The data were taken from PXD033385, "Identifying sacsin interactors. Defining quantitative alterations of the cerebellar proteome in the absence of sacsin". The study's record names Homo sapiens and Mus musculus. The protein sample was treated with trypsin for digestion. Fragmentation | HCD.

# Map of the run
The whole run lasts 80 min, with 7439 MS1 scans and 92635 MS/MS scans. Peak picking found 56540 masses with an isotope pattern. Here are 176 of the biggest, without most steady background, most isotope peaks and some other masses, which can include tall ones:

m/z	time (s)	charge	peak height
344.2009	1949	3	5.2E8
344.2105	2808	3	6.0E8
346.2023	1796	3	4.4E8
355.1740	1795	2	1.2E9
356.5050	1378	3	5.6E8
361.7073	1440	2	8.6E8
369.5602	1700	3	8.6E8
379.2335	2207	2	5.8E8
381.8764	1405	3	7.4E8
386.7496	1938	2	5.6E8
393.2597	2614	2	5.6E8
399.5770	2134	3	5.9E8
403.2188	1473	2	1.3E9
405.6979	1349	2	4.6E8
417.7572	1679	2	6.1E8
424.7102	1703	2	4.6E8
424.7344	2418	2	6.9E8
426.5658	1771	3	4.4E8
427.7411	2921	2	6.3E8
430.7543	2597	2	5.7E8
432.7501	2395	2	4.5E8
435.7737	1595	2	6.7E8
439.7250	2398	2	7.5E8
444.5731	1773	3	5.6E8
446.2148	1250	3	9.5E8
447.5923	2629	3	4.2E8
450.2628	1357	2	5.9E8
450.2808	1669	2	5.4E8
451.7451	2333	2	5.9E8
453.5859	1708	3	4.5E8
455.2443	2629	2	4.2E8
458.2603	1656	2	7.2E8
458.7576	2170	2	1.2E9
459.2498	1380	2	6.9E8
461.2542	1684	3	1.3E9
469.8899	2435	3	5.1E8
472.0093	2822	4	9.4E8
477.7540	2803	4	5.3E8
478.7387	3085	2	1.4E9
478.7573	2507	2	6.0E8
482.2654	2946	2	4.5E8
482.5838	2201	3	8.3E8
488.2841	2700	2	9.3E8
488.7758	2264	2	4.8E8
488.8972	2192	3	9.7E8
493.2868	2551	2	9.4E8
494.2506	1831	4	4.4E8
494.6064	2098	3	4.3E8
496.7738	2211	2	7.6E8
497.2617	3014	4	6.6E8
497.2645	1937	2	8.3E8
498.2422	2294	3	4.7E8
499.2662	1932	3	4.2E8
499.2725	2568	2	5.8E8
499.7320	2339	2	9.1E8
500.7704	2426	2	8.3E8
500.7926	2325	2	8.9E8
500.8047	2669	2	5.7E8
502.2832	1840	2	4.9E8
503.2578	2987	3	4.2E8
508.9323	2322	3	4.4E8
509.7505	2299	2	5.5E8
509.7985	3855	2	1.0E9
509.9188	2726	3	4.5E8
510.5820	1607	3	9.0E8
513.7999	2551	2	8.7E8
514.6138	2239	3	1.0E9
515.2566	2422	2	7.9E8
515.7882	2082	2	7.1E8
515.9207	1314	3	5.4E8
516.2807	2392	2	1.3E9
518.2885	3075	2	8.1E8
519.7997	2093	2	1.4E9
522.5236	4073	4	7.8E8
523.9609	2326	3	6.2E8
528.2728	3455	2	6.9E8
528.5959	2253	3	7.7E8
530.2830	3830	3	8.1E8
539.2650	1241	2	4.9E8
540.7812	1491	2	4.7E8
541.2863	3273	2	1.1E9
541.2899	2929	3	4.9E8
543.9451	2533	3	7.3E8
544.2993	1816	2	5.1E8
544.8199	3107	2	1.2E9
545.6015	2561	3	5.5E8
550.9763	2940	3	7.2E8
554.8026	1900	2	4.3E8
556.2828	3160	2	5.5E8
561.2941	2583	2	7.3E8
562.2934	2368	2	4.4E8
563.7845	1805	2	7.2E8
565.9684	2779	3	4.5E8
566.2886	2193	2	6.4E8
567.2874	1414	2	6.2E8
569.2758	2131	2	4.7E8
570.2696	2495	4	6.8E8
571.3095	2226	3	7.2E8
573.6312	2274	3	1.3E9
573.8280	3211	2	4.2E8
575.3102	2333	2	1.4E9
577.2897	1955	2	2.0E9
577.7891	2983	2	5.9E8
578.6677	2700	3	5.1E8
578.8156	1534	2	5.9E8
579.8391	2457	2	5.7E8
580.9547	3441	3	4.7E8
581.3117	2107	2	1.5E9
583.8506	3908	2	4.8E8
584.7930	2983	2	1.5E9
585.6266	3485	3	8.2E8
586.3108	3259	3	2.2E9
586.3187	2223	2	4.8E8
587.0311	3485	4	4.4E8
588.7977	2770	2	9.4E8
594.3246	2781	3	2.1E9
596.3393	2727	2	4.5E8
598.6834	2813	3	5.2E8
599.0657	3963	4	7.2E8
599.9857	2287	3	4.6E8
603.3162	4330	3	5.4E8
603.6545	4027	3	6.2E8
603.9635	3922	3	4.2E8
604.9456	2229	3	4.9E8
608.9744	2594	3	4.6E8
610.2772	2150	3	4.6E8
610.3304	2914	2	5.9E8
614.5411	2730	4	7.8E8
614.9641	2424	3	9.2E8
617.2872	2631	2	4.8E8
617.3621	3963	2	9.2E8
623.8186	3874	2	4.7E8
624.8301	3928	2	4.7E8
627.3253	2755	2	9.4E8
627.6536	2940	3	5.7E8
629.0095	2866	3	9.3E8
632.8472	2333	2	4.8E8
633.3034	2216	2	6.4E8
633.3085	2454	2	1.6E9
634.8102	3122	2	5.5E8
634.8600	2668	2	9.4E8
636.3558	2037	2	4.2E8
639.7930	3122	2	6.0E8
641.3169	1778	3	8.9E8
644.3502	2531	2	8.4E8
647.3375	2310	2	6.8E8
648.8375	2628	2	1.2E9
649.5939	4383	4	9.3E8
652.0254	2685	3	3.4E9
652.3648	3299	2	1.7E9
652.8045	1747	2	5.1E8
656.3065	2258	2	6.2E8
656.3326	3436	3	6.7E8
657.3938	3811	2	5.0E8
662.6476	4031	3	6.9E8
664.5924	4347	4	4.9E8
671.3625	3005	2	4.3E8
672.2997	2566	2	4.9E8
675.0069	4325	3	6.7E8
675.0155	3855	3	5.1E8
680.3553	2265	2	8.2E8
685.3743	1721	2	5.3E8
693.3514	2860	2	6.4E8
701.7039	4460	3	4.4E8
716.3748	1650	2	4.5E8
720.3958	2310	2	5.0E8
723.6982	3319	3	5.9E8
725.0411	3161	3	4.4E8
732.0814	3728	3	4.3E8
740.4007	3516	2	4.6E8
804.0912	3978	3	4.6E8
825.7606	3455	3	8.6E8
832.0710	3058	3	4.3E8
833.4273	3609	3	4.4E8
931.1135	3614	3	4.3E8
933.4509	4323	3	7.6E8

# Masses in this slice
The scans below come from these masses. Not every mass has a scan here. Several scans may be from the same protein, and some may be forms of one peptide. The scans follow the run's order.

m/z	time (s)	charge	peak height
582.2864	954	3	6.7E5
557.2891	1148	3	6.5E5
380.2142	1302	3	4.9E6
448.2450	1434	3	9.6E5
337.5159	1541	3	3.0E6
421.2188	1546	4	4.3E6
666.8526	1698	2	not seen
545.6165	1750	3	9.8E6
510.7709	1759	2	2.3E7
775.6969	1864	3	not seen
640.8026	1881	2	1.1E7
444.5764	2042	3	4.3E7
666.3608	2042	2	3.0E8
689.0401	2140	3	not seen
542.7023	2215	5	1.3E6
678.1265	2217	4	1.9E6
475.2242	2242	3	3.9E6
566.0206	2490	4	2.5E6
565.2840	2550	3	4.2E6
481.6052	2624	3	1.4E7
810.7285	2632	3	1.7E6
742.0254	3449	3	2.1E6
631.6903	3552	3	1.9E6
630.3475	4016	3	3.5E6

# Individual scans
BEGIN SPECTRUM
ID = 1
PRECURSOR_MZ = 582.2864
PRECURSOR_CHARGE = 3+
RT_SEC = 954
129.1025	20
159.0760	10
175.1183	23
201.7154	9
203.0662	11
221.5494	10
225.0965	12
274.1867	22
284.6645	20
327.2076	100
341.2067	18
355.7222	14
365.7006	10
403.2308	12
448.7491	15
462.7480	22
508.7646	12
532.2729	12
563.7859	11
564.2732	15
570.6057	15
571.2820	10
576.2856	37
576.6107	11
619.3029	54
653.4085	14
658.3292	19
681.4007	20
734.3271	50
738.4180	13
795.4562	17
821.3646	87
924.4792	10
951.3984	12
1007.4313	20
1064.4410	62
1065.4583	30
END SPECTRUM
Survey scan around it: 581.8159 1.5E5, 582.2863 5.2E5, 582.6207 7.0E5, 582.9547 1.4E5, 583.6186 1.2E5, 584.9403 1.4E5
First choice: KREGPIGGESDSEEVR
Assignment confidence: high
Peak labels: y7 at 821.3646; y10 at 1064.4410; y5 at 619.3029; y6 at 734.3271; precursor-H2O+++ at 576.2856; y1 at 175.1183; b9++ at 462.7480; y2 at 274.1867; b5++ at 284.6645; b6 at 681.4007; y9 at 1007.4313; b6++ at 341.2067; b8 at 795.4562; a6 at 653.4085; b7 at 738.4180; y3 at 403.2308; y4 at 532.2729; precursor-NH3+++ at 576.6107; int. SD at 203.0662; b11++ at 563.7859; b9 at 924.4792

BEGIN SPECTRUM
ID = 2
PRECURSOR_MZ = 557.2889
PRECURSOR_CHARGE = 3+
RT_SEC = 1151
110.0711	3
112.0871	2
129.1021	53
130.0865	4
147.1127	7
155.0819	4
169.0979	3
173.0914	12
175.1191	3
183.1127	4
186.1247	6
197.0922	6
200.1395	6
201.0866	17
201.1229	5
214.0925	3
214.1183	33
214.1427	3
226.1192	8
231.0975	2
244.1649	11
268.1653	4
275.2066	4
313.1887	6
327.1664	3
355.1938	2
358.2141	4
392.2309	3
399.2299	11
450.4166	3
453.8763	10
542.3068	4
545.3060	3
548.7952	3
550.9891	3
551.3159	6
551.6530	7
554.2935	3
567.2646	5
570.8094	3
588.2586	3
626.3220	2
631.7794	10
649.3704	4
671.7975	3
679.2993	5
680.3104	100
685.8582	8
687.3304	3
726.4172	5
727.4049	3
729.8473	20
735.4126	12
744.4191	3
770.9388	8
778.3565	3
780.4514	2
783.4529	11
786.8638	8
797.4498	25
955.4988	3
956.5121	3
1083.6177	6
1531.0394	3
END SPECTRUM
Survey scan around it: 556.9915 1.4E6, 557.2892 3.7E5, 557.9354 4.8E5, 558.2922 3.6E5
First choice: AEVTEGKGDPQPWKK
Assignment confidence: fairly high
Peak labels: y1-H2O at 129.1021; b2 at 201.0866; a2 at 173.0914; y6 at 783.4529; y12++ at 685.8582; y1 at 147.1127; y1-NH3 at 130.0865; y9++ at 542.3068; y2 at 275.2066; y6++ at 392.2309; y10++ at 570.8094; y8 at 955.4988; y11-H2O++ at 626.3220

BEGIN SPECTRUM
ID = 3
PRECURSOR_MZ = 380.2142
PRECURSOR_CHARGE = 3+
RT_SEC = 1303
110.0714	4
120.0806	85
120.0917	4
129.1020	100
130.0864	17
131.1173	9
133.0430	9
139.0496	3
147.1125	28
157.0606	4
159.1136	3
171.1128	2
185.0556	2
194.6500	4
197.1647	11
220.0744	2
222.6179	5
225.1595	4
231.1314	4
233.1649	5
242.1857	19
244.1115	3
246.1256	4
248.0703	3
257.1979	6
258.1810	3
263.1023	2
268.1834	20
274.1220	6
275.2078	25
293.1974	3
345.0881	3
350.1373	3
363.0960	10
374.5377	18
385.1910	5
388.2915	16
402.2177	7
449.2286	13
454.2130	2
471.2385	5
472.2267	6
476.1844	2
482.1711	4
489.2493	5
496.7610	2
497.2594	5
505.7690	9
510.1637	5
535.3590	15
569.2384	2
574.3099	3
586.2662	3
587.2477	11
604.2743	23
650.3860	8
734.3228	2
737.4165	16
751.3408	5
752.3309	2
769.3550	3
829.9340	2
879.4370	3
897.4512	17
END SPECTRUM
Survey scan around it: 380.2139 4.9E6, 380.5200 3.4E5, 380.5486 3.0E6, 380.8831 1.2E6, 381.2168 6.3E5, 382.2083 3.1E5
First choice: KLC(cam)SDFLKK
Assignment confidence: high
Peak labels: y1-H2O at 129.1020; imm. F at 120.0806; y1 at 147.1125; y2 at 275.2078; b5 at 604.2743; y4++ at 268.1834; b2 at 242.1857; precursor-NH3+++ at 374.5377; y1-NH3 at 130.0864; y7 at 897.4512; y6 at 737.4165; y3 at 388.2915; y4 at 535.3590; y7++ at 449.2286; b5-NH3 at 587.2477; int. C(cam)SD at 363.0960; y8++ at 505.7690; imm. C(cam) at 133.0430; y5 at 650.3860; b3 at 402.2177; int. LC(cam) at 274.1220; y2-H2O at 257.1979; b4-NH3 at 472.2267; b3-NH3 at 385.1910; b4 at 489.2493; int. C(cam)SDF at 510.1637; y8-NH3++ at 497.2594; b6 at 751.3408; b4-H2O at 471.2385; y3++ at 194.6500; int. LC(cam)-CO at 246.1256; b2-NH3 at 225.1595; int. C(cam)SD-H2O at 345.0881; b5-H2O at 586.2662; int. C(cam)S at 248.0703; y2-NH3 at 258.1810; y7-H2O at 879.4370; b6-NH3 at 734.3228; int. DF at 263.1023; b8++ at 496.7610; int. C(cam)S-CO at 220.0744

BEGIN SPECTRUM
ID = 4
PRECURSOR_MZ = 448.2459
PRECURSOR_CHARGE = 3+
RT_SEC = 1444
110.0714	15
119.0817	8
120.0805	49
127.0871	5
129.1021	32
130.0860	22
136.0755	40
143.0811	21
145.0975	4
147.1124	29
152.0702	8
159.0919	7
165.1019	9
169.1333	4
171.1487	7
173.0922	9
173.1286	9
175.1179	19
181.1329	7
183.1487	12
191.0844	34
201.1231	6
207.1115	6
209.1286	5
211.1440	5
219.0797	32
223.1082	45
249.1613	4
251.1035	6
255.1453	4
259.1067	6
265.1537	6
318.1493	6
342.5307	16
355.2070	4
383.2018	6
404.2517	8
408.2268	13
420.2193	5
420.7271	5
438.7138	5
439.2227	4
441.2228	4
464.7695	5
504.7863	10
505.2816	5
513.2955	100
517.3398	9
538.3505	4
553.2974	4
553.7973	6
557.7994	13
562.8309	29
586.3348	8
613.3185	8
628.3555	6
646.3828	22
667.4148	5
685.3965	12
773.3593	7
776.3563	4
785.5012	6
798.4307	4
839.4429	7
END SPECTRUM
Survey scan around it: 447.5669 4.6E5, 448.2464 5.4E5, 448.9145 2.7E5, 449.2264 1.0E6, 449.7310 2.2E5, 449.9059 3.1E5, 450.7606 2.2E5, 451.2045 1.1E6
First choice: SMVPLTQRPGTR
Assignment confidence: high
Peak labels: y9++ at 513.2955; a2 at 191.0844; b2 at 219.0797; y10++ at 562.8309; y1 at 175.1179; y9+++ at 342.5307; y7++ at 408.2268; y9-NH3++ at 504.7863; y5 at 586.3348; y11++ at 628.3555; b3 at 318.1493; y4-NH3++ at 207.1115; y8++ at 464.7695; y7-NH3 at 798.4307

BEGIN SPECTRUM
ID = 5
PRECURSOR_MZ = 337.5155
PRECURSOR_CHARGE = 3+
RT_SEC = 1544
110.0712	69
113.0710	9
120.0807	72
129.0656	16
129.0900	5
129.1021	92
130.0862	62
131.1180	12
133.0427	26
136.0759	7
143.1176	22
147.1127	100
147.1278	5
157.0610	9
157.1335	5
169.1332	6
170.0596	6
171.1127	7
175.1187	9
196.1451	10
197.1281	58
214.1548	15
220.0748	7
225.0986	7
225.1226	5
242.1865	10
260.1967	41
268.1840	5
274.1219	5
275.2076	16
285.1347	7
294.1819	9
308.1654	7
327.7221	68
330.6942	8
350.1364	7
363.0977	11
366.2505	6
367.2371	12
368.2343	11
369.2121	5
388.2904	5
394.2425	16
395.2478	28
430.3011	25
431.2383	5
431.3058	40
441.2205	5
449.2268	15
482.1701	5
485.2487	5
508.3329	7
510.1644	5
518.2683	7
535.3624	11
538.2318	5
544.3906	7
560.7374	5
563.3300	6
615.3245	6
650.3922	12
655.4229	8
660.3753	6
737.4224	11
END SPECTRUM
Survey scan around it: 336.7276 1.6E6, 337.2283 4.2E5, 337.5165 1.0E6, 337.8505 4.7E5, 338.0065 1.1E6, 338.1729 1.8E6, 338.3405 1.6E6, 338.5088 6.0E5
Relative to scan 3, the neutral mass is about 128.10 Da lighter. Recurring here: scan 3's y1, y2, y3, y4, y4++, y5, y6 and y7++. Shifted by that mass: scan 3's b3 to 274.1219 (b2 here).
First choice: LC(cam)SDFLKK
Assignment confidence: high
Peak labels: y1 at 147.1127; y1-H2O at 129.1021; imm. F at 120.0807; y1-NH3 at 130.0862; imm. C(cam) at 133.0427; y2 at 275.2076; y7++ at 449.2268; y5 at 650.3922; y6 at 737.4224; y4 at 535.3624; int. C(cam)SD at 363.0977; int. SDF at 350.1364; int. C(cam)SDF at 510.1644; b2 at 274.1219; y6++ at 369.2121; y4++ at 268.1840; y3 at 388.2904

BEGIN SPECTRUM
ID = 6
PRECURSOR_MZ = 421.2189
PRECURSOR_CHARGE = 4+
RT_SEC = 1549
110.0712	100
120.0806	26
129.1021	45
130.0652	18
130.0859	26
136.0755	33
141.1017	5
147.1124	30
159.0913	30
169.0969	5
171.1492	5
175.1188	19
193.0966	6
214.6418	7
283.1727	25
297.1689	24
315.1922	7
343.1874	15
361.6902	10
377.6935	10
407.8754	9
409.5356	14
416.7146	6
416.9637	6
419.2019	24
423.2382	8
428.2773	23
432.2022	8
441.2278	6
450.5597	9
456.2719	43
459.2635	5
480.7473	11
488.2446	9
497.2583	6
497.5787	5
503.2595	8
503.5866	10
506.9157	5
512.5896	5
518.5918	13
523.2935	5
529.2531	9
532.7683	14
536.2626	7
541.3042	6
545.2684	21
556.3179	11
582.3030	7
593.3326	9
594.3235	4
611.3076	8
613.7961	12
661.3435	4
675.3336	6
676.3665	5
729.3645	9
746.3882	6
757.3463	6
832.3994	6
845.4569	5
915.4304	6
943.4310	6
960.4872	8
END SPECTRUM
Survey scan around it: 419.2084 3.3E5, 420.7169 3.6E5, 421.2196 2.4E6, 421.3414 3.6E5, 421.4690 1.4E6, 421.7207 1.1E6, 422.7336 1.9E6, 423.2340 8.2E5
First choice: RWIHEDVERQWK
Assignment confidence: high
Peak labels: imm. H at 110.0712; y1-H2O at 129.1021; b3 at 456.2719; y1 at 147.1124; imm. W at 159.0913; y1-NH3 at 130.0859; b6++ at 419.2019; b4++ at 297.1689; a3 at 428.2773; y8++ at 545.2684; b2 at 343.1874; y9+++ at 409.5356; y9++ at 613.7961; y7++ at 480.7473; b5++ at 361.6902; b10+++ at 450.5597; y5-NH3 at 729.3645; b4 at 593.3326; b9+++ at 407.8754; y6++ at 423.2382; y7 at 960.4872; b9++ at 611.3076; y8-H2O++ at 536.2626; a2 at 315.1922; precursor-NH3++++ at 416.9637; y5 at 746.3882; b10++ at 675.3336; precursor-H2O++++ at 416.7146; b11+++ at 512.5896; y6 at 845.4569; y10-H2O++ at 661.3435

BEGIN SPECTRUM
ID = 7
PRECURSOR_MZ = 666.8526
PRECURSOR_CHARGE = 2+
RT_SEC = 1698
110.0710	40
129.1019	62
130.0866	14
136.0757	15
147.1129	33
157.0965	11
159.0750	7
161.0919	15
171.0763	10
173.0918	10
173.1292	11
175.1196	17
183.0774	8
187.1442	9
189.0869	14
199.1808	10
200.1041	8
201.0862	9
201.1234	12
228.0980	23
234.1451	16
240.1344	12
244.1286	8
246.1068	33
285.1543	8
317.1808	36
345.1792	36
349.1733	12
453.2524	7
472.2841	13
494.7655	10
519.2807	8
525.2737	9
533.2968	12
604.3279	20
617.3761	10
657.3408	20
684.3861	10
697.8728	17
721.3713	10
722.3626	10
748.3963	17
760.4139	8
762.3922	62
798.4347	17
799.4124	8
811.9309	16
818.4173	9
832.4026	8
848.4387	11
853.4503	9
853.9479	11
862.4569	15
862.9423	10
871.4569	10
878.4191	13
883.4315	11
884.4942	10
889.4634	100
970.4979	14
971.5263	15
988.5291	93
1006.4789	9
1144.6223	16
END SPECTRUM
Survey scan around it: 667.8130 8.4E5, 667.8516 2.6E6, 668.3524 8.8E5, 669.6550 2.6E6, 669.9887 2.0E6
First choice: TSGVVQ(deam)GVASVAEK
Assignment confidence: high
Peak labels: y9 at 889.4634; y10 at 988.5291; y1-H2O at 129.1019; b4 at 345.1792; a4 at 317.1808; b3 at 246.1068; y1 at 147.1129; b3-H2O at 228.0980; y6 at 604.3279; y12 at 1144.6223; a2 at 161.0919; b2 at 189.0869; y1-NH3 at 130.0866; y5 at 533.2968; y9-H2O at 871.4569; b2-H2O at 171.0763; y10++ at 494.7655; y8 at 760.4139; int. SGV at 244.1286

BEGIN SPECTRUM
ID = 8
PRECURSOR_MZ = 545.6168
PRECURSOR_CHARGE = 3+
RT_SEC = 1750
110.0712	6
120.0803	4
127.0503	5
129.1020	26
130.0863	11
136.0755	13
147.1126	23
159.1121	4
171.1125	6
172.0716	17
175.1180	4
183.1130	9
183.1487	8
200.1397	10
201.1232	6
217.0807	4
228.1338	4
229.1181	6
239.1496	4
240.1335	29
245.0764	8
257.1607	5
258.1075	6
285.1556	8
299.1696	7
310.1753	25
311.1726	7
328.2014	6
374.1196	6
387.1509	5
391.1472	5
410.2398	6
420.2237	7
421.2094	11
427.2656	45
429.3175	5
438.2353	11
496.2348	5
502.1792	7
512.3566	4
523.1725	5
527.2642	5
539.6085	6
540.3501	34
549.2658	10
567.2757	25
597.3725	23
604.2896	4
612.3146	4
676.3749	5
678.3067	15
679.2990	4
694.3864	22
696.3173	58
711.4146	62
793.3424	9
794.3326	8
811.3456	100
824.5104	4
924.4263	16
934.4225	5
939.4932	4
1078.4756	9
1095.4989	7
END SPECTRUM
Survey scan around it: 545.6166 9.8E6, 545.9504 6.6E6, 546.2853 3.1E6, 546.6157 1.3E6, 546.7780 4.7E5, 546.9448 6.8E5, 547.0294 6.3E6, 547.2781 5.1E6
First choice: KQAVIGNLDEEQYK
Assignment confidence: high
Peak labels: y6 at 811.3456; b7 at 711.4146; y5 at 696.3173; b4 at 427.2656; b5 at 540.3501; b2-NH3 at 240.1335; y1-H2O at 129.1020; y2 at 310.1753; y4 at 567.2757; y1 at 147.1126; b6 at 597.3725; b7-NH3 at 694.3864; int. GN at 172.0716; y7 at 924.4263; y5-H2O at 678.3067; imm. Y at 136.0755; y1-NH3 at 130.0863; y3 at 438.2353; y3-NH3 at 421.2094; int. NL-CO at 200.1397; y4-H2O at 549.2658; y9-NH3 at 1078.4756; y6-H2O at 793.3424; int. DE at 245.0764; int. IGN at 285.1556; int. DEEQ at 502.1792; y3-H2O at 420.2237; y9 at 1095.4989; int. QAV at 299.1696; b3-NH3 at 311.1726; int. EQ at 258.1075; b4-NH3 at 410.2398; int. LD-CO at 201.1232; int. DEE at 374.1196; int. LD at 229.1181; int. AV at 171.1125; precursor-H2O+++ at 539.6085; b3 at 328.2014; int. EEQ at 387.1509; b2 at 257.1607; int. NL at 228.1338; b2-H2O at 239.1496; int. DE-CO at 217.0807; b2-H2O++ at 120.0803; y5-NH3 at 679.2990; a5 at 512.3566

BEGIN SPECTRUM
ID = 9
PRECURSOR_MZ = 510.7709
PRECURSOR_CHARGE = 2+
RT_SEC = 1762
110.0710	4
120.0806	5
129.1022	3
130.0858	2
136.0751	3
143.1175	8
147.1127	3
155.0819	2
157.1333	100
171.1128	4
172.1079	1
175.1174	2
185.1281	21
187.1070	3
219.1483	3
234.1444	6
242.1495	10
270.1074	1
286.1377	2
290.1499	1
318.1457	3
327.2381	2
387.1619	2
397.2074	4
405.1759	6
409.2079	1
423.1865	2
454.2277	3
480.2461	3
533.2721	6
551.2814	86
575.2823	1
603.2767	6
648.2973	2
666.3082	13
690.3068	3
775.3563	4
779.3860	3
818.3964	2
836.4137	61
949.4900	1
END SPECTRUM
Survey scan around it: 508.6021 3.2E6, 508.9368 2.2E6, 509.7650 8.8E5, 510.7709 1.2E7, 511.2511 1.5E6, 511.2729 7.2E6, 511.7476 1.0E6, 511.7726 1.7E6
First choice: AIGIDPGYSK
Assignment confidence: high
Peak labels: a2 at 157.1333; y5 at 551.2814; y8 at 836.4137; b2 at 185.1281; y6 at 666.3082; b3 at 242.1495; int. IG-CO at 143.1175; y2 at 234.1444; int. PGYS at 405.1759; y5-H2O at 533.2721; y3 at 397.2074; int. IG at 171.1128; int. PGY at 318.1457; y1-H2O at 129.1022; y7 at 779.3860; y4 at 454.2277; imm. Y at 136.0751; y1 at 147.1127; int. PG at 155.0819; int. GID at 286.1377; y8-H2O at 818.3964; y1-NH3 at 130.0858; y6-H2O at 648.2973; int. DPG at 270.1074; y9 at 949.4900

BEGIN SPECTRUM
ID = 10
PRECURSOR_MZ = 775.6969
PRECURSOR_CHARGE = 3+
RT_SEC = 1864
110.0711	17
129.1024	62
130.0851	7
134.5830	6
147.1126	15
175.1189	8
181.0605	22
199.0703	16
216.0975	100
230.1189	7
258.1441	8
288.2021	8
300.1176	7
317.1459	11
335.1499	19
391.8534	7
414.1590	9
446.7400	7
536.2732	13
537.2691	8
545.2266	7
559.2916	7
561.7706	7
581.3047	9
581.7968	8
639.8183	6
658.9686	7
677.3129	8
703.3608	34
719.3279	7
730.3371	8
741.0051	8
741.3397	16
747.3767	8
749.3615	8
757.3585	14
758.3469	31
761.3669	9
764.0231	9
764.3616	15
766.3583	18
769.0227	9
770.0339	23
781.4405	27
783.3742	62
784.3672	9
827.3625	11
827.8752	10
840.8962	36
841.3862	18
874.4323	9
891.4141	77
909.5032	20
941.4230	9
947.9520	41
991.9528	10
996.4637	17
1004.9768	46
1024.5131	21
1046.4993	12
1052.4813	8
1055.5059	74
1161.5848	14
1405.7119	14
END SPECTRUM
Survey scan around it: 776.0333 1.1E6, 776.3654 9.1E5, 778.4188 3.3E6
First choice: SQTNLTDC(cam)PFHDQPHLMRK
Assignment confidence: high
Peak labels: b2 at 216.0975; y14++ at 891.4141; y17++ at 1055.5059; y12++ at 783.3742; y1-H2O at 129.1024; y16++ at 1004.9768; y15++ at 947.9520; y13++ at 840.8962; y11++ at 703.3608; y6 at 781.4405; precursor-NH3+++ at 770.0339; y7 at 909.5032; imm. H at 110.0711; y16-NH3++ at 996.4637; b2-NH3 at 199.0703; y1 at 147.1126; y11 at 1405.7119; y9 at 1161.5848; y17-H2O++ at 1046.4993; b3 at 317.1459; y9++ at 581.3047; b4-NH3 at 414.1590; y7-NH3++ at 446.7400; y1-NH3 at 130.0851; b3-NH3 at 300.1176

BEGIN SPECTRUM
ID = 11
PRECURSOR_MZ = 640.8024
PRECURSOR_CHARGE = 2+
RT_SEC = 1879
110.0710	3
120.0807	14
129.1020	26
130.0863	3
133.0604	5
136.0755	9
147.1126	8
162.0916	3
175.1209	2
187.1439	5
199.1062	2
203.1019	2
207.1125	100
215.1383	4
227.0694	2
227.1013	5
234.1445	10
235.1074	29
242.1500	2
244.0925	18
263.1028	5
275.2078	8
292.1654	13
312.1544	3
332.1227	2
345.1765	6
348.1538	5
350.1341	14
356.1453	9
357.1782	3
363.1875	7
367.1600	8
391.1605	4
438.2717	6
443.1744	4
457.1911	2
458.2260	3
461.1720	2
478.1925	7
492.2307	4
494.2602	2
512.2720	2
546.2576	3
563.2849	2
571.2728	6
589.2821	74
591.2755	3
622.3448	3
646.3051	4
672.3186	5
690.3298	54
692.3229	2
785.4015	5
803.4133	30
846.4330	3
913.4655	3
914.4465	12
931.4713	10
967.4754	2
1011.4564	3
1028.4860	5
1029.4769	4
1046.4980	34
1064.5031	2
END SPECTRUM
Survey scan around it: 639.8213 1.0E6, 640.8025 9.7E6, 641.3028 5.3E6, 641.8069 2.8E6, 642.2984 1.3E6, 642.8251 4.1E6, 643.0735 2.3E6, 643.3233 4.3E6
First choice: SFDQLTPEESK
Assignment confidence: high
Peak labels: a2 at 207.1125; y5 at 589.2821; y6 at 690.3298; y9 at 1046.4980; y7 at 803.4133; b2 at 235.1074; y1-H2O at 129.1020; int. DQ at 244.0925; b3 at 350.1341; imm. F at 120.0807; y8-NH3 at 914.4465; y2 at 234.1445; y8 at 931.4713; int. PEE at 356.1453; y1 at 147.1126; b4 at 478.1925; y3 at 363.1875; y3-H2O at 345.1765; y5-H2O at 571.2728; int. LT-CO at 187.1439; y6-H2O at 672.3186; y7-H2O at 785.4015; int. FD at 263.1028; int. PE at 227.1013; y9-H2O at 1028.4860; y4 at 492.2307; int. PEES at 443.1744; int. LT at 215.1383; y9-NH3 at 1029.4769; int. FDQ at 391.1605; int. DQLT at 458.2260; y1-NH3 at 130.0863; y8-H2O at 913.4655; int. DQL at 357.1782; b5 at 591.2755; a5 at 563.2849; b6 at 692.3229; int. TP at 199.1062; int. QL at 242.1500; b3-H2O at 332.1227; int. TPEE at 457.1911

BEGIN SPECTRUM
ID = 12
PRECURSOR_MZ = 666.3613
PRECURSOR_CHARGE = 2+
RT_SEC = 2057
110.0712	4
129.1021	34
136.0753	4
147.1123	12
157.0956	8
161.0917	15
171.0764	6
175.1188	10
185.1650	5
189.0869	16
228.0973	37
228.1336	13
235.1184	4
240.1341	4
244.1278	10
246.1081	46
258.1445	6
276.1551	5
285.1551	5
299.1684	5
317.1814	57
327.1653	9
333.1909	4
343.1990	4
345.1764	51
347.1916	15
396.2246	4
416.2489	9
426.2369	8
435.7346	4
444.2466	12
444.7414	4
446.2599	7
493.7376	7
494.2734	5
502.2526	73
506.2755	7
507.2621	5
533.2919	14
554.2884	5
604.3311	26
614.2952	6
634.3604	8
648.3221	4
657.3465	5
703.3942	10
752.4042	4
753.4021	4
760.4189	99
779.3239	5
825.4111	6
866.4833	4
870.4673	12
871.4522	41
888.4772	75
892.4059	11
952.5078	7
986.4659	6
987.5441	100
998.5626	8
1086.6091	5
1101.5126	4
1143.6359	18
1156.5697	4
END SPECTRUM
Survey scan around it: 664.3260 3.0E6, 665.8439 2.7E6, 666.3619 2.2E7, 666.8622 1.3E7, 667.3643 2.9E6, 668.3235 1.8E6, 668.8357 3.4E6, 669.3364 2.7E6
Against scan 7, this peptide measures about 0.98 Da lighter. Shared peaks include scan 7's b2, b3, b4, y1, y5, y6 and y8. Moved by the same mass, divided by the ion's charge: that scan's y9 to 888.4772, y10 to 987.5441, y10++ to 494.2734, y12 to 1143.6359.
First choice: TSGVVQGVASVAEK
Assignment confidence: high
Peak labels: y10 at 987.5441; y8 at 760.4189; y9 at 888.4772; a4 at 317.1814; b4 at 345.1764; b3 at 246.1081; y9-NH3 at 871.4522; b3-H2O at 228.0973; y1-H2O at 129.1021; y6 at 604.3311; y12 at 1143.6359; b2 at 189.0869; y3 at 347.1916; a2 at 161.0917; y5 at 533.2919; int. VQ at 228.1336; b5 at 444.2466; y1 at 147.1123; y9-H2O at 870.4673; int. SGV at 244.1278; y7 at 703.3942; b4-H2O at 327.1653; a5 at 416.2489; b5-H2O at 426.2369; int. GV at 157.0956; y4 at 446.2599; b2-H2O at 171.0764; y2-H2O at 258.1445; y2 at 276.1551; y10++ at 494.2734; y11 at 1086.6091; b6-H2O at 554.2884; int. VQG at 285.1551; y7-H2O++ at 343.1990; y9++ at 444.7414; y9-H2O++ at 435.7346

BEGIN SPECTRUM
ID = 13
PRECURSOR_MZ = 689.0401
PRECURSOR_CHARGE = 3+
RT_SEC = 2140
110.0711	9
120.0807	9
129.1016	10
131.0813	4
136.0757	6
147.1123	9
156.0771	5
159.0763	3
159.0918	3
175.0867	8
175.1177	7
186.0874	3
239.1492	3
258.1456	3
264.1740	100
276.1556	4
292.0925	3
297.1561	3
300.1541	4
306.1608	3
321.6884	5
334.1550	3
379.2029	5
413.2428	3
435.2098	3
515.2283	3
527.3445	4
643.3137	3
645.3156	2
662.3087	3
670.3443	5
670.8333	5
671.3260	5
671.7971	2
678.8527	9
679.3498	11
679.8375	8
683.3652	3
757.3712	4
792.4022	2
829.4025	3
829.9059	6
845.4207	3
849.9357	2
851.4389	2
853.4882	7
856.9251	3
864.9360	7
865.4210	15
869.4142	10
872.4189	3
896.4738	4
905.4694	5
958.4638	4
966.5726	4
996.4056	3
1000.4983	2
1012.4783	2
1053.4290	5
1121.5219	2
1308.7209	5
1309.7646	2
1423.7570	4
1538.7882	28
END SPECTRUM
First choice: VRILANGEIVQDDDPRVR
Assignment confidence: high
Peak labels: y4++ at 264.1740; b14 at 1538.7882; b2-NH3++ at 120.0807; y1 at 175.1177; b8 at 853.4882; y6++ at 379.2029; y5++ at 321.6884; b12 at 1308.7209; y16++ at 905.4694; b13 at 1423.7570; y4 at 527.3445; b9 at 966.5726; b16++ at 896.4738; int. GEI at 300.1541; int. AN at 186.0874; precursor-NH3+++ at 683.3652; b2-NH3 at 239.1492; y7 at 872.4189; y14++ at 792.4022; y8 at 1000.4983

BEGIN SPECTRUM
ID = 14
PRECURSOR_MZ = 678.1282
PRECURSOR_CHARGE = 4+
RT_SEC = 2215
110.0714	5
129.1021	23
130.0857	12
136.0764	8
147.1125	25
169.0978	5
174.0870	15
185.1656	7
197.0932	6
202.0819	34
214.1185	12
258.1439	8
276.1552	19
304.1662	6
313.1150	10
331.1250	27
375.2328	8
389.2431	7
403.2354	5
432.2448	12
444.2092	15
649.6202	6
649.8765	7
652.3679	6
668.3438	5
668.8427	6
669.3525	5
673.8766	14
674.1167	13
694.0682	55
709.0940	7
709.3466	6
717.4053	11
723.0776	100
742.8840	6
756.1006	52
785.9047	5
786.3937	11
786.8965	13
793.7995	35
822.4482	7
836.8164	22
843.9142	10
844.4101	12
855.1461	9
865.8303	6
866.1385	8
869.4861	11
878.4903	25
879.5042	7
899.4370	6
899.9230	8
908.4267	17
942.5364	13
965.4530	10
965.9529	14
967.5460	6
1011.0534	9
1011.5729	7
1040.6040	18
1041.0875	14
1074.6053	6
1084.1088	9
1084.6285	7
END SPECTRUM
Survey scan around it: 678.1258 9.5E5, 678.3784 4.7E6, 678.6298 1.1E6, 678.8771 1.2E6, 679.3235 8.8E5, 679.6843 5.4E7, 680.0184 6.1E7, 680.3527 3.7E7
First choice: NSELVSPVKPERLSSGQAERVSLVK
Assignment confidence: fairly high
Peak labels: y20+++ at 723.0776; y19+++ at 694.0682; y21+++ at 756.1006; y22+++ at 793.7995; b2 at 202.0819; b3 at 331.1250; y1 at 147.1125; y16++ at 878.4903; y1-H2O at 129.1021; y23+++ at 836.8164; y19++ at 1040.6040; a2 at 174.0870; b4 at 444.2092; precursor-NH3++++ at 673.8766; y17++ at 942.5364; y1-NH3 at 130.0857; y16-H2O++ at 869.4861; b3-H2O at 313.1150; b24+++ at 855.1461; y20++ at 1084.1088; y24++++ isotope at 649.8765; y24+++ at 865.8303; y24++++ at 649.6202; b7-H2O at 709.3466

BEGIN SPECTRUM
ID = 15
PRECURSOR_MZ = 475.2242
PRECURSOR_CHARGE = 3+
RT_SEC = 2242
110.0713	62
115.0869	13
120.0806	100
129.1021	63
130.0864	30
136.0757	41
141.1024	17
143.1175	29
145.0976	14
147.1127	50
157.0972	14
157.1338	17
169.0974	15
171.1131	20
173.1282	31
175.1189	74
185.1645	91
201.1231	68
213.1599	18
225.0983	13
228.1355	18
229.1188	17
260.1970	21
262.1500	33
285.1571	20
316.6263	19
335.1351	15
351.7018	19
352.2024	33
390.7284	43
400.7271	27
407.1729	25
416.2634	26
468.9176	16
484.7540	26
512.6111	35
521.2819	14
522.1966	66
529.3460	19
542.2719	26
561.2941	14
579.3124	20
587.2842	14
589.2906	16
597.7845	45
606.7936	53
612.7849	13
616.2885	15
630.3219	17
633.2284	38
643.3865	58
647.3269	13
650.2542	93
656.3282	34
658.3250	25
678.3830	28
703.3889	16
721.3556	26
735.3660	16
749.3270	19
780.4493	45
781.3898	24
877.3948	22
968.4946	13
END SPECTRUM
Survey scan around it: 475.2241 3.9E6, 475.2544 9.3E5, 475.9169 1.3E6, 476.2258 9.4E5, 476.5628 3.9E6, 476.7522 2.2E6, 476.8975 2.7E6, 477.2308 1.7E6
First choice: LGNYVGAVQDCER
Assignment confidence: high
Peak labels: y5 at 650.2542; y1 at 175.1189; y4 at 522.1966; imm. Y at 136.0757; y5-NH3 at 633.2284; a2 at 143.1175; y3 at 407.1729; b7-NH3 at 658.3250; y8 at 877.3948; b2 at 171.1131; b3 at 285.1571; y6 at 749.3270; y5-H2O++ at 316.6263; int. VGA at 228.1355; int. GNY at 335.1351; b6-NH3 at 587.2842

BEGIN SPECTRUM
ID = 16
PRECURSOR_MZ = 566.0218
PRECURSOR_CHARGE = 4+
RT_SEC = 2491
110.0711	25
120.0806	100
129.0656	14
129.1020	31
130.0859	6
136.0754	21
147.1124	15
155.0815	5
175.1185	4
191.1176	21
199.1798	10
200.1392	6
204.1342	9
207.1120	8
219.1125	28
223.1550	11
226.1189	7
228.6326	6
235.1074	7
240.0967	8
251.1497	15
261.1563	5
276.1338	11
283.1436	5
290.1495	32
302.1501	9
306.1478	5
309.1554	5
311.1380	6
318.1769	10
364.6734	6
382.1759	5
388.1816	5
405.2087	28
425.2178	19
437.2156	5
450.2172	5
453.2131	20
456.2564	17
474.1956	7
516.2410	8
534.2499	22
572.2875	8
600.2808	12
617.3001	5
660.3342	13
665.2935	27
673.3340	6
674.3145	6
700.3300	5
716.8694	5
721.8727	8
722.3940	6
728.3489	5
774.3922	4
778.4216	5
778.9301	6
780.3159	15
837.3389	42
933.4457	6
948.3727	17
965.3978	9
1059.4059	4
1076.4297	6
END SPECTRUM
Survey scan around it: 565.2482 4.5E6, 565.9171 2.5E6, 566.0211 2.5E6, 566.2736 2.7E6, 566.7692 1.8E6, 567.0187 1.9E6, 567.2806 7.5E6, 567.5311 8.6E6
First choice: DKDDLGPDRFSTLTDEPSPR
Assignment confidence: low
Peak labels: imm. F at 120.0806; y4 at 456.2564; b2-H2O at 226.1189; b12++ at 674.3145; y4++ at 228.6326; y6 at 700.3300; y1 at 175.1185
Looks chimeric with: FAAYFQQGDMESNGK, 3+, precursor 564.91. Ions: y1 at 147.1124; y2 at 204.1342; b2 at 219.1125; b3 at 290.1495; y3 at 318.1769; y4 at 405.2087; b4 at 453.2131; y5 at 534.2499; b5 at 600.2808; y6 at 665.2935; y8 at 837.3389; y9 at 965.3978

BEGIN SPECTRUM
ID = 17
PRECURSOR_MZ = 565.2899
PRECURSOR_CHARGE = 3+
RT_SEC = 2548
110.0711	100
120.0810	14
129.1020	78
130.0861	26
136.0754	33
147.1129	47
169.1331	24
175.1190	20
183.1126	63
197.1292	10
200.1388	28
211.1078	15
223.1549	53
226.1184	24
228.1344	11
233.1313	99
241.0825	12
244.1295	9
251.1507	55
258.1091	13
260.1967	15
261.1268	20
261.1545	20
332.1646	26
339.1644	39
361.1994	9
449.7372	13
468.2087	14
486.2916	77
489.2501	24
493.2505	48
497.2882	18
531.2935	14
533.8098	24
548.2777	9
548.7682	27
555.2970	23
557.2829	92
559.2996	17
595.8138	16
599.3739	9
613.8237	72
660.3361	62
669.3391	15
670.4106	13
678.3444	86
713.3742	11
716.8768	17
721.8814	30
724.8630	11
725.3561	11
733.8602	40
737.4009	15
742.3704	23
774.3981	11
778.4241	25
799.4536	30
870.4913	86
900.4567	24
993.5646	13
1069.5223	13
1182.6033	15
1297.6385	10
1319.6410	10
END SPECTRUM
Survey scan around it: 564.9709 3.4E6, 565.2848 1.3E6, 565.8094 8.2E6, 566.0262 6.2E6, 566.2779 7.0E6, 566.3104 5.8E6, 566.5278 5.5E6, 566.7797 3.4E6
First choice: (pyro)-QVQEIQSHMGRLER
Assignment confidence: fairly high
Peak labels: imm. H at 110.0711; y9++ at 557.2829; y11++ at 678.3444; y10++ at 613.8237; a2 at 183.1126; y8++ at 493.2505; y12-NH3++ at 733.8602; b3 at 339.1644; y9-NH3++ at 548.7682; y12++ at 742.3704; y1 at 175.1190; y11-H2O++ at 669.3391; b2 at 211.1078; b4 at 468.2087; y7++ at 449.7372; y9-H2O++ at 548.2777
Looks chimeric with: M(ox)IAEAIPELK, 2+, precursor 565.81. Ions: y1 at 147.1129; y2 at 260.1967; b2 at 261.1268; b3 at 332.1646; y4 at 486.2916; y5 at 599.3739; y6 at 670.4106; y7 at 799.4536; y8 at 870.4913

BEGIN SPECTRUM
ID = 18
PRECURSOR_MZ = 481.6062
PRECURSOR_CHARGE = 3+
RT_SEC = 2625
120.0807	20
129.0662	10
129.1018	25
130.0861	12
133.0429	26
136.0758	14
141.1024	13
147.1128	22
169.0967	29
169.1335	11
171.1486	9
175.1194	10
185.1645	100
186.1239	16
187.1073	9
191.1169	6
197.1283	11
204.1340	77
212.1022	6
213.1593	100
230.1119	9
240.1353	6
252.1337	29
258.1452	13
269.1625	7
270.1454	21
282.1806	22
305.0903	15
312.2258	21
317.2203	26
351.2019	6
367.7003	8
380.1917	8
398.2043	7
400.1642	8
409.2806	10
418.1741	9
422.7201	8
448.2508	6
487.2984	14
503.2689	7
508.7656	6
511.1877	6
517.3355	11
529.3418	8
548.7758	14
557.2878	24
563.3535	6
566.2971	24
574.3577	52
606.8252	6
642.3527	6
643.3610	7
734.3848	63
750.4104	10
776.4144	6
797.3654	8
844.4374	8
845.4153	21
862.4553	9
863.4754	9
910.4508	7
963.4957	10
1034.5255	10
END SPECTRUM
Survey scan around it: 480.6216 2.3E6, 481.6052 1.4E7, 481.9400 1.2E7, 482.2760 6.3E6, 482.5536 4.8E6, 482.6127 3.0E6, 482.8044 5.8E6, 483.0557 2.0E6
First choice: LVVPATQC(cam)GSLIGK
Assignment confidence: high
Peak labels: a2 at 185.1645; b2 at 213.1593; y2 at 204.1340; y7 at 734.3848; y6 at 574.3577; int. PA at 169.0967; int. PAT-H2O at 252.1337; y3 at 317.2203; imm. C(cam) at 133.0429; y1-H2O at 129.1018; y11++ at 566.2971; y11-H2O++ at 557.2878; y1 at 147.1128; y8-NH3 at 845.4153; b3 at 312.2258; int. PAT at 270.1454; y2-H2O at 186.1239; int. C(cam)GS at 305.0903; int. GSL at 258.1452; int. PA-CO at 141.1024; y1-NH3 at 130.0861; y5 at 517.3355; int. VP at 197.1283; int. VP-CO at 169.1335; y9 at 963.4957; b4 at 409.2806; y10 at 1034.5255; y2-NH3 at 187.1073; y8 at 862.4553; int. TQ at 230.1119; int. C(cam)GSL at 418.1741; y8-H2O at 844.4374; y7++ at 367.7003; y8-H2O++ at 422.7201; int. PATQ at 398.2043; int. TQ-H2O at 212.1022; y12-H2O++ at 606.8252; y10-H2O++ at 508.7656; int. GSL-H2O at 240.1353; b6-H2O at 563.3535

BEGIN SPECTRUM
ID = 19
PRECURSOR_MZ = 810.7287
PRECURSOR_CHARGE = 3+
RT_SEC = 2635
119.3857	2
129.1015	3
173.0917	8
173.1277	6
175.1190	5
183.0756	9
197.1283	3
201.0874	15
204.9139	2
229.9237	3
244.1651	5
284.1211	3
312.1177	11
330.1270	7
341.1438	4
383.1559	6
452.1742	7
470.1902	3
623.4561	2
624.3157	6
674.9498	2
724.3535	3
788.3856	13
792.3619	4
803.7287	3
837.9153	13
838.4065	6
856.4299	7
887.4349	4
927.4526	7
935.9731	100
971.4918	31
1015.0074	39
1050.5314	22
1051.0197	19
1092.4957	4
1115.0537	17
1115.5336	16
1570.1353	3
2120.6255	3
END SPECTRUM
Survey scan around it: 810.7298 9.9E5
First choice: EAEASAPVVQEESSINRAAWER at M+1
Assignment confidence: fairly high
Peak labels: y16++ at 935.9731; y18++ at 1015.0074; y17++ at 971.4918; y19++ at 1050.5314; y20++ at 1115.0537; b2 at 201.0874; y14++ at 837.9153; y13++ at 788.3856; b3-H2O at 312.1177; b2-H2O at 183.0756; a2 at 173.0917; b3 at 330.1270; y16-NH3++ at 927.4526; b4-H2O at 383.1559; y1 at 175.1190; y15++ at 887.4349; b5-H2O at 470.1902; y12++ at 724.3535; int. PV at 197.1283

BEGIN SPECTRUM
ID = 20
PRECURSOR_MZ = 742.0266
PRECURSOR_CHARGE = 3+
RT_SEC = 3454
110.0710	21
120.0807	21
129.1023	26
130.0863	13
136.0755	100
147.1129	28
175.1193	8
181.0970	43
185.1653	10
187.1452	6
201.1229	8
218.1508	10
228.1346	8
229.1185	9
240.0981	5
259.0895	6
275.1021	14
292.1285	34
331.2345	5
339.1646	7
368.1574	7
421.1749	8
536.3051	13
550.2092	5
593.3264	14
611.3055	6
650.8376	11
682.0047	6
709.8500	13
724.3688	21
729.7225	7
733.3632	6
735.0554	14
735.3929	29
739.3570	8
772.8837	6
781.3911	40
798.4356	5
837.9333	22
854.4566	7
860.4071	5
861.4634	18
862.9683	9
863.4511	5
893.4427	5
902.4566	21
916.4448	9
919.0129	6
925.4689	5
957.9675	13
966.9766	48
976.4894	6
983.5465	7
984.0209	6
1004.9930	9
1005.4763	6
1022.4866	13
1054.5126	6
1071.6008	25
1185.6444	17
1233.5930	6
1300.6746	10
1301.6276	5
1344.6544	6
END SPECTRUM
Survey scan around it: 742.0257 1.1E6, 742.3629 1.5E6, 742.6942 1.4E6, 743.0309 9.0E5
First choice: YQEELNFDNPLGMRGEIAK
Assignment confidence: high
Peak labels: imm. Y at 136.0755; y17++ at 966.9766; y14++ at 781.3911; b2 at 292.1285; y1 at 147.1129; y1-H2O at 129.1023; y10 at 1071.6008; y15++ at 837.9333; imm. F at 120.0807; y13++ at 724.3688; y16++ at 902.4566; y8 at 861.4634; y11 at 1185.6444; y11++ at 593.3264; b2-NH3 at 275.1021; y10++ at 536.3051; y18-NH3++ at 1022.4866; y1-NH3 at 130.0863; y17-H2O++ at 957.9675; y12++ at 650.8376; y12 at 1300.6746; y2 at 218.1508; int. LN at 228.1346; b3 at 421.1749; y2-NH3 at 201.1229; y14-NH3++ at 772.8837; y16-H2O++ at 893.4427; y3 at 331.2345; b4 at 550.2092

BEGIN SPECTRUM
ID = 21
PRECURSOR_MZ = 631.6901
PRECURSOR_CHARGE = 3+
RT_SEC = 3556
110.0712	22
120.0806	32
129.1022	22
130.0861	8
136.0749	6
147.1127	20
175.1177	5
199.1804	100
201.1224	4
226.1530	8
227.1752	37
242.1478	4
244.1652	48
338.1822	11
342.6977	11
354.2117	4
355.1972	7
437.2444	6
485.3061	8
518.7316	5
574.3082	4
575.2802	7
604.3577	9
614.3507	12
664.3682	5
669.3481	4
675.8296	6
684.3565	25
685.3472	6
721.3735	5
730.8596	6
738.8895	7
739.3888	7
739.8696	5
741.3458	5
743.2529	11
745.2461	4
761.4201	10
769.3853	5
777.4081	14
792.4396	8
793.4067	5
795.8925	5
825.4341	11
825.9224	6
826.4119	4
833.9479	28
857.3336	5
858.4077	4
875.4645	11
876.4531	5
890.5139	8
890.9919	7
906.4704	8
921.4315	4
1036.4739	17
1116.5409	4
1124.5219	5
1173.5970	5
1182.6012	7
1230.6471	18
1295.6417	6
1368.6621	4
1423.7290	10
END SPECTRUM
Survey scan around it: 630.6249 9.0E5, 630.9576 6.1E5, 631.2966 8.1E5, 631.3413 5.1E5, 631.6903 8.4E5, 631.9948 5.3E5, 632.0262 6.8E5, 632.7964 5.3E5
First choice: LLISVHGGLQNFELQPK
Assignment confidence: high
Peak labels: a2 at 199.1804; y2 at 244.1652; b2 at 227.1752; imm. F at 120.0806; y15++ at 833.9479; y12++ at 684.3565; y1-H2O at 129.1022; imm. H at 110.0712; y1 at 147.1127; y11 at 1230.6471; y14++ at 777.4081; y5 at 614.3507; y15-NH3++ at 825.4341; y7 at 875.4645; y6 at 761.4201; y1-NH3 at 130.0861; y4 at 485.3061; y2-H2O at 226.1530; y3-NH3 at 355.1972; y3-H2O at 354.2117; int. LQ at 242.1478; int. IS at 201.1224

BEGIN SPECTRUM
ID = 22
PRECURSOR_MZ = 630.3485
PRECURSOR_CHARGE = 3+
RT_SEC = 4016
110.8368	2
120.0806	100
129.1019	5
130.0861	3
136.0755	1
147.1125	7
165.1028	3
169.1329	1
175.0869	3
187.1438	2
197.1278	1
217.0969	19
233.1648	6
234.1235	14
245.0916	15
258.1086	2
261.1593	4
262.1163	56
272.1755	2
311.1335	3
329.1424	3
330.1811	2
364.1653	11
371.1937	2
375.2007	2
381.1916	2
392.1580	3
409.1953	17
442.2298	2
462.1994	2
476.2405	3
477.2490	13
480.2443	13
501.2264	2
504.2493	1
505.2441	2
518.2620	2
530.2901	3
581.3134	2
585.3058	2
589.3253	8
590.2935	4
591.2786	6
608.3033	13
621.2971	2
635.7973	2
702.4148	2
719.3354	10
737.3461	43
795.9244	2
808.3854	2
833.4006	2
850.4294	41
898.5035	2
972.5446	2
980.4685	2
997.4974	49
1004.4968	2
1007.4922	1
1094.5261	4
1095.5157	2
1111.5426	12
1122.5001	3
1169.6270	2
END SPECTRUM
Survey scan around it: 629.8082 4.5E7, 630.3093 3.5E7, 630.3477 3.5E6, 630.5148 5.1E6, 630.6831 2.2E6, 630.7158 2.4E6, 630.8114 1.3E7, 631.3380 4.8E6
First choice: TIDRLIADTSTIITEAR
Assignment confidence: fairly high
Peak labels: y5 at 589.3253; y4 at 476.2405; a2 at 187.1438; y3 at 375.2007; y6 at 702.4148; b8 at 898.5035; b11-H2O at 1169.6270; b11-H2O++ at 585.3058; b2-H2O at 197.1278
Looks chimeric with: FNFLEQAFDK, 2+, precursor 629.81. Ions: y1 at 147.1125; b2 at 262.1163; y4 at 480.2443; y5 at 608.3033; y6 at 737.3461; y7 at 850.4294; y8 at 997.4974; y9 at 1111.5426

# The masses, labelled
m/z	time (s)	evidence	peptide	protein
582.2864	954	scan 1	KREGPIGGESDSEEVR	Mtcl3
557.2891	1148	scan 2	AEVTEGKGDPQPWKK	Gprin1
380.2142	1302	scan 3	KLC(cam)SDFLKK	Kiaa0513
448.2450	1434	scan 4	SMVPLTQRPGTR	Lage3
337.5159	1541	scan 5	LC(cam)SDFLKK	Kiaa0513
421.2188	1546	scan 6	RWIHEDVERQWK	Calu
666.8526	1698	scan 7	TSGVVQ(deam)GVASVAEK	Sncb
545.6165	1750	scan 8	KQAVIGNLDEEQYK	Kiaa0513
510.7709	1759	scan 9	AIGIDPGYSK	Sgta
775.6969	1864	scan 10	SQTNLTDC(cam)PFHDQPHLMRK	Cst3
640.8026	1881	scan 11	SFDQLTPEESK	Calu
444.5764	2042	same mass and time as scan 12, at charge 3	TSGVVQGVASVAEK	Sncb
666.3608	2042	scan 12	TSGVVQGVASVAEK	Sncb
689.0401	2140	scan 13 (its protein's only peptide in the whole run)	VRILANGEIVQDDDPRVR	Fam241b (rests on one peptide)
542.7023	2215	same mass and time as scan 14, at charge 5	NSELVSPVKPERLSSGQAERVSLVK	Gprin1
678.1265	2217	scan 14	NSELVSPVKPERLSSGQAERVSLVK	Gprin1
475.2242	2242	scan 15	LGNYVGAVQDCER	Sgta
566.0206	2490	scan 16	DKDDLGPDRFSTLTDEPSPR (uncertain)	Gapvd1, if the peptide is right
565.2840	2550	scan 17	(pyro)-QVQEIQSHMGRLER	Gosr2
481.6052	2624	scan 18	LVVPATQC(cam)GSLIGK	Pcbp1
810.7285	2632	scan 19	EAEASAPVVQEESSINRAAWER at M+1	Phf24
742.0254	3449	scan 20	YQEELNFDNPLGMRGEIAK	Usp15
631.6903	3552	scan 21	LLISVHGGLQNFELQPK	Trpm3
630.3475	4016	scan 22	TIDRLIADTSTIITEAR	Mtcl3

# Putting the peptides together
- Scans 1 and 22: 2 peptides of Microtubule cross-linking factor 3 (Mtcl3, Q6NZL0). These scans cover residues 770-785 and 826-842 of its 945 residues.
- Scans 2 and 14: 2 peptides of G protein-regulated inducer of neurite outgrowth 1 (Gprin1, Q3UNH4). These scans cover residues 364-388 and 452-466 of its 932 residues.
- Scans 3, 5 and 8: 3 peptides of Uncharacterized protein KIAA0513 (Kiaa0513, Q8R0A7). These scans cover residues 374-395 of its 407 residues.
- Scans 6 and 11: 2 peptides of Calumenin (Calu, O35887). These scans cover residues 60-70 and 103-114 of its 315 residues.
- Scans 9 and 15: 2 peptides of Small glutamine-rich tetratricopeptide repeat-containing protein alpha (Sgta, Q8BJU0). These scans cover residues 139-161 of its 315 residues.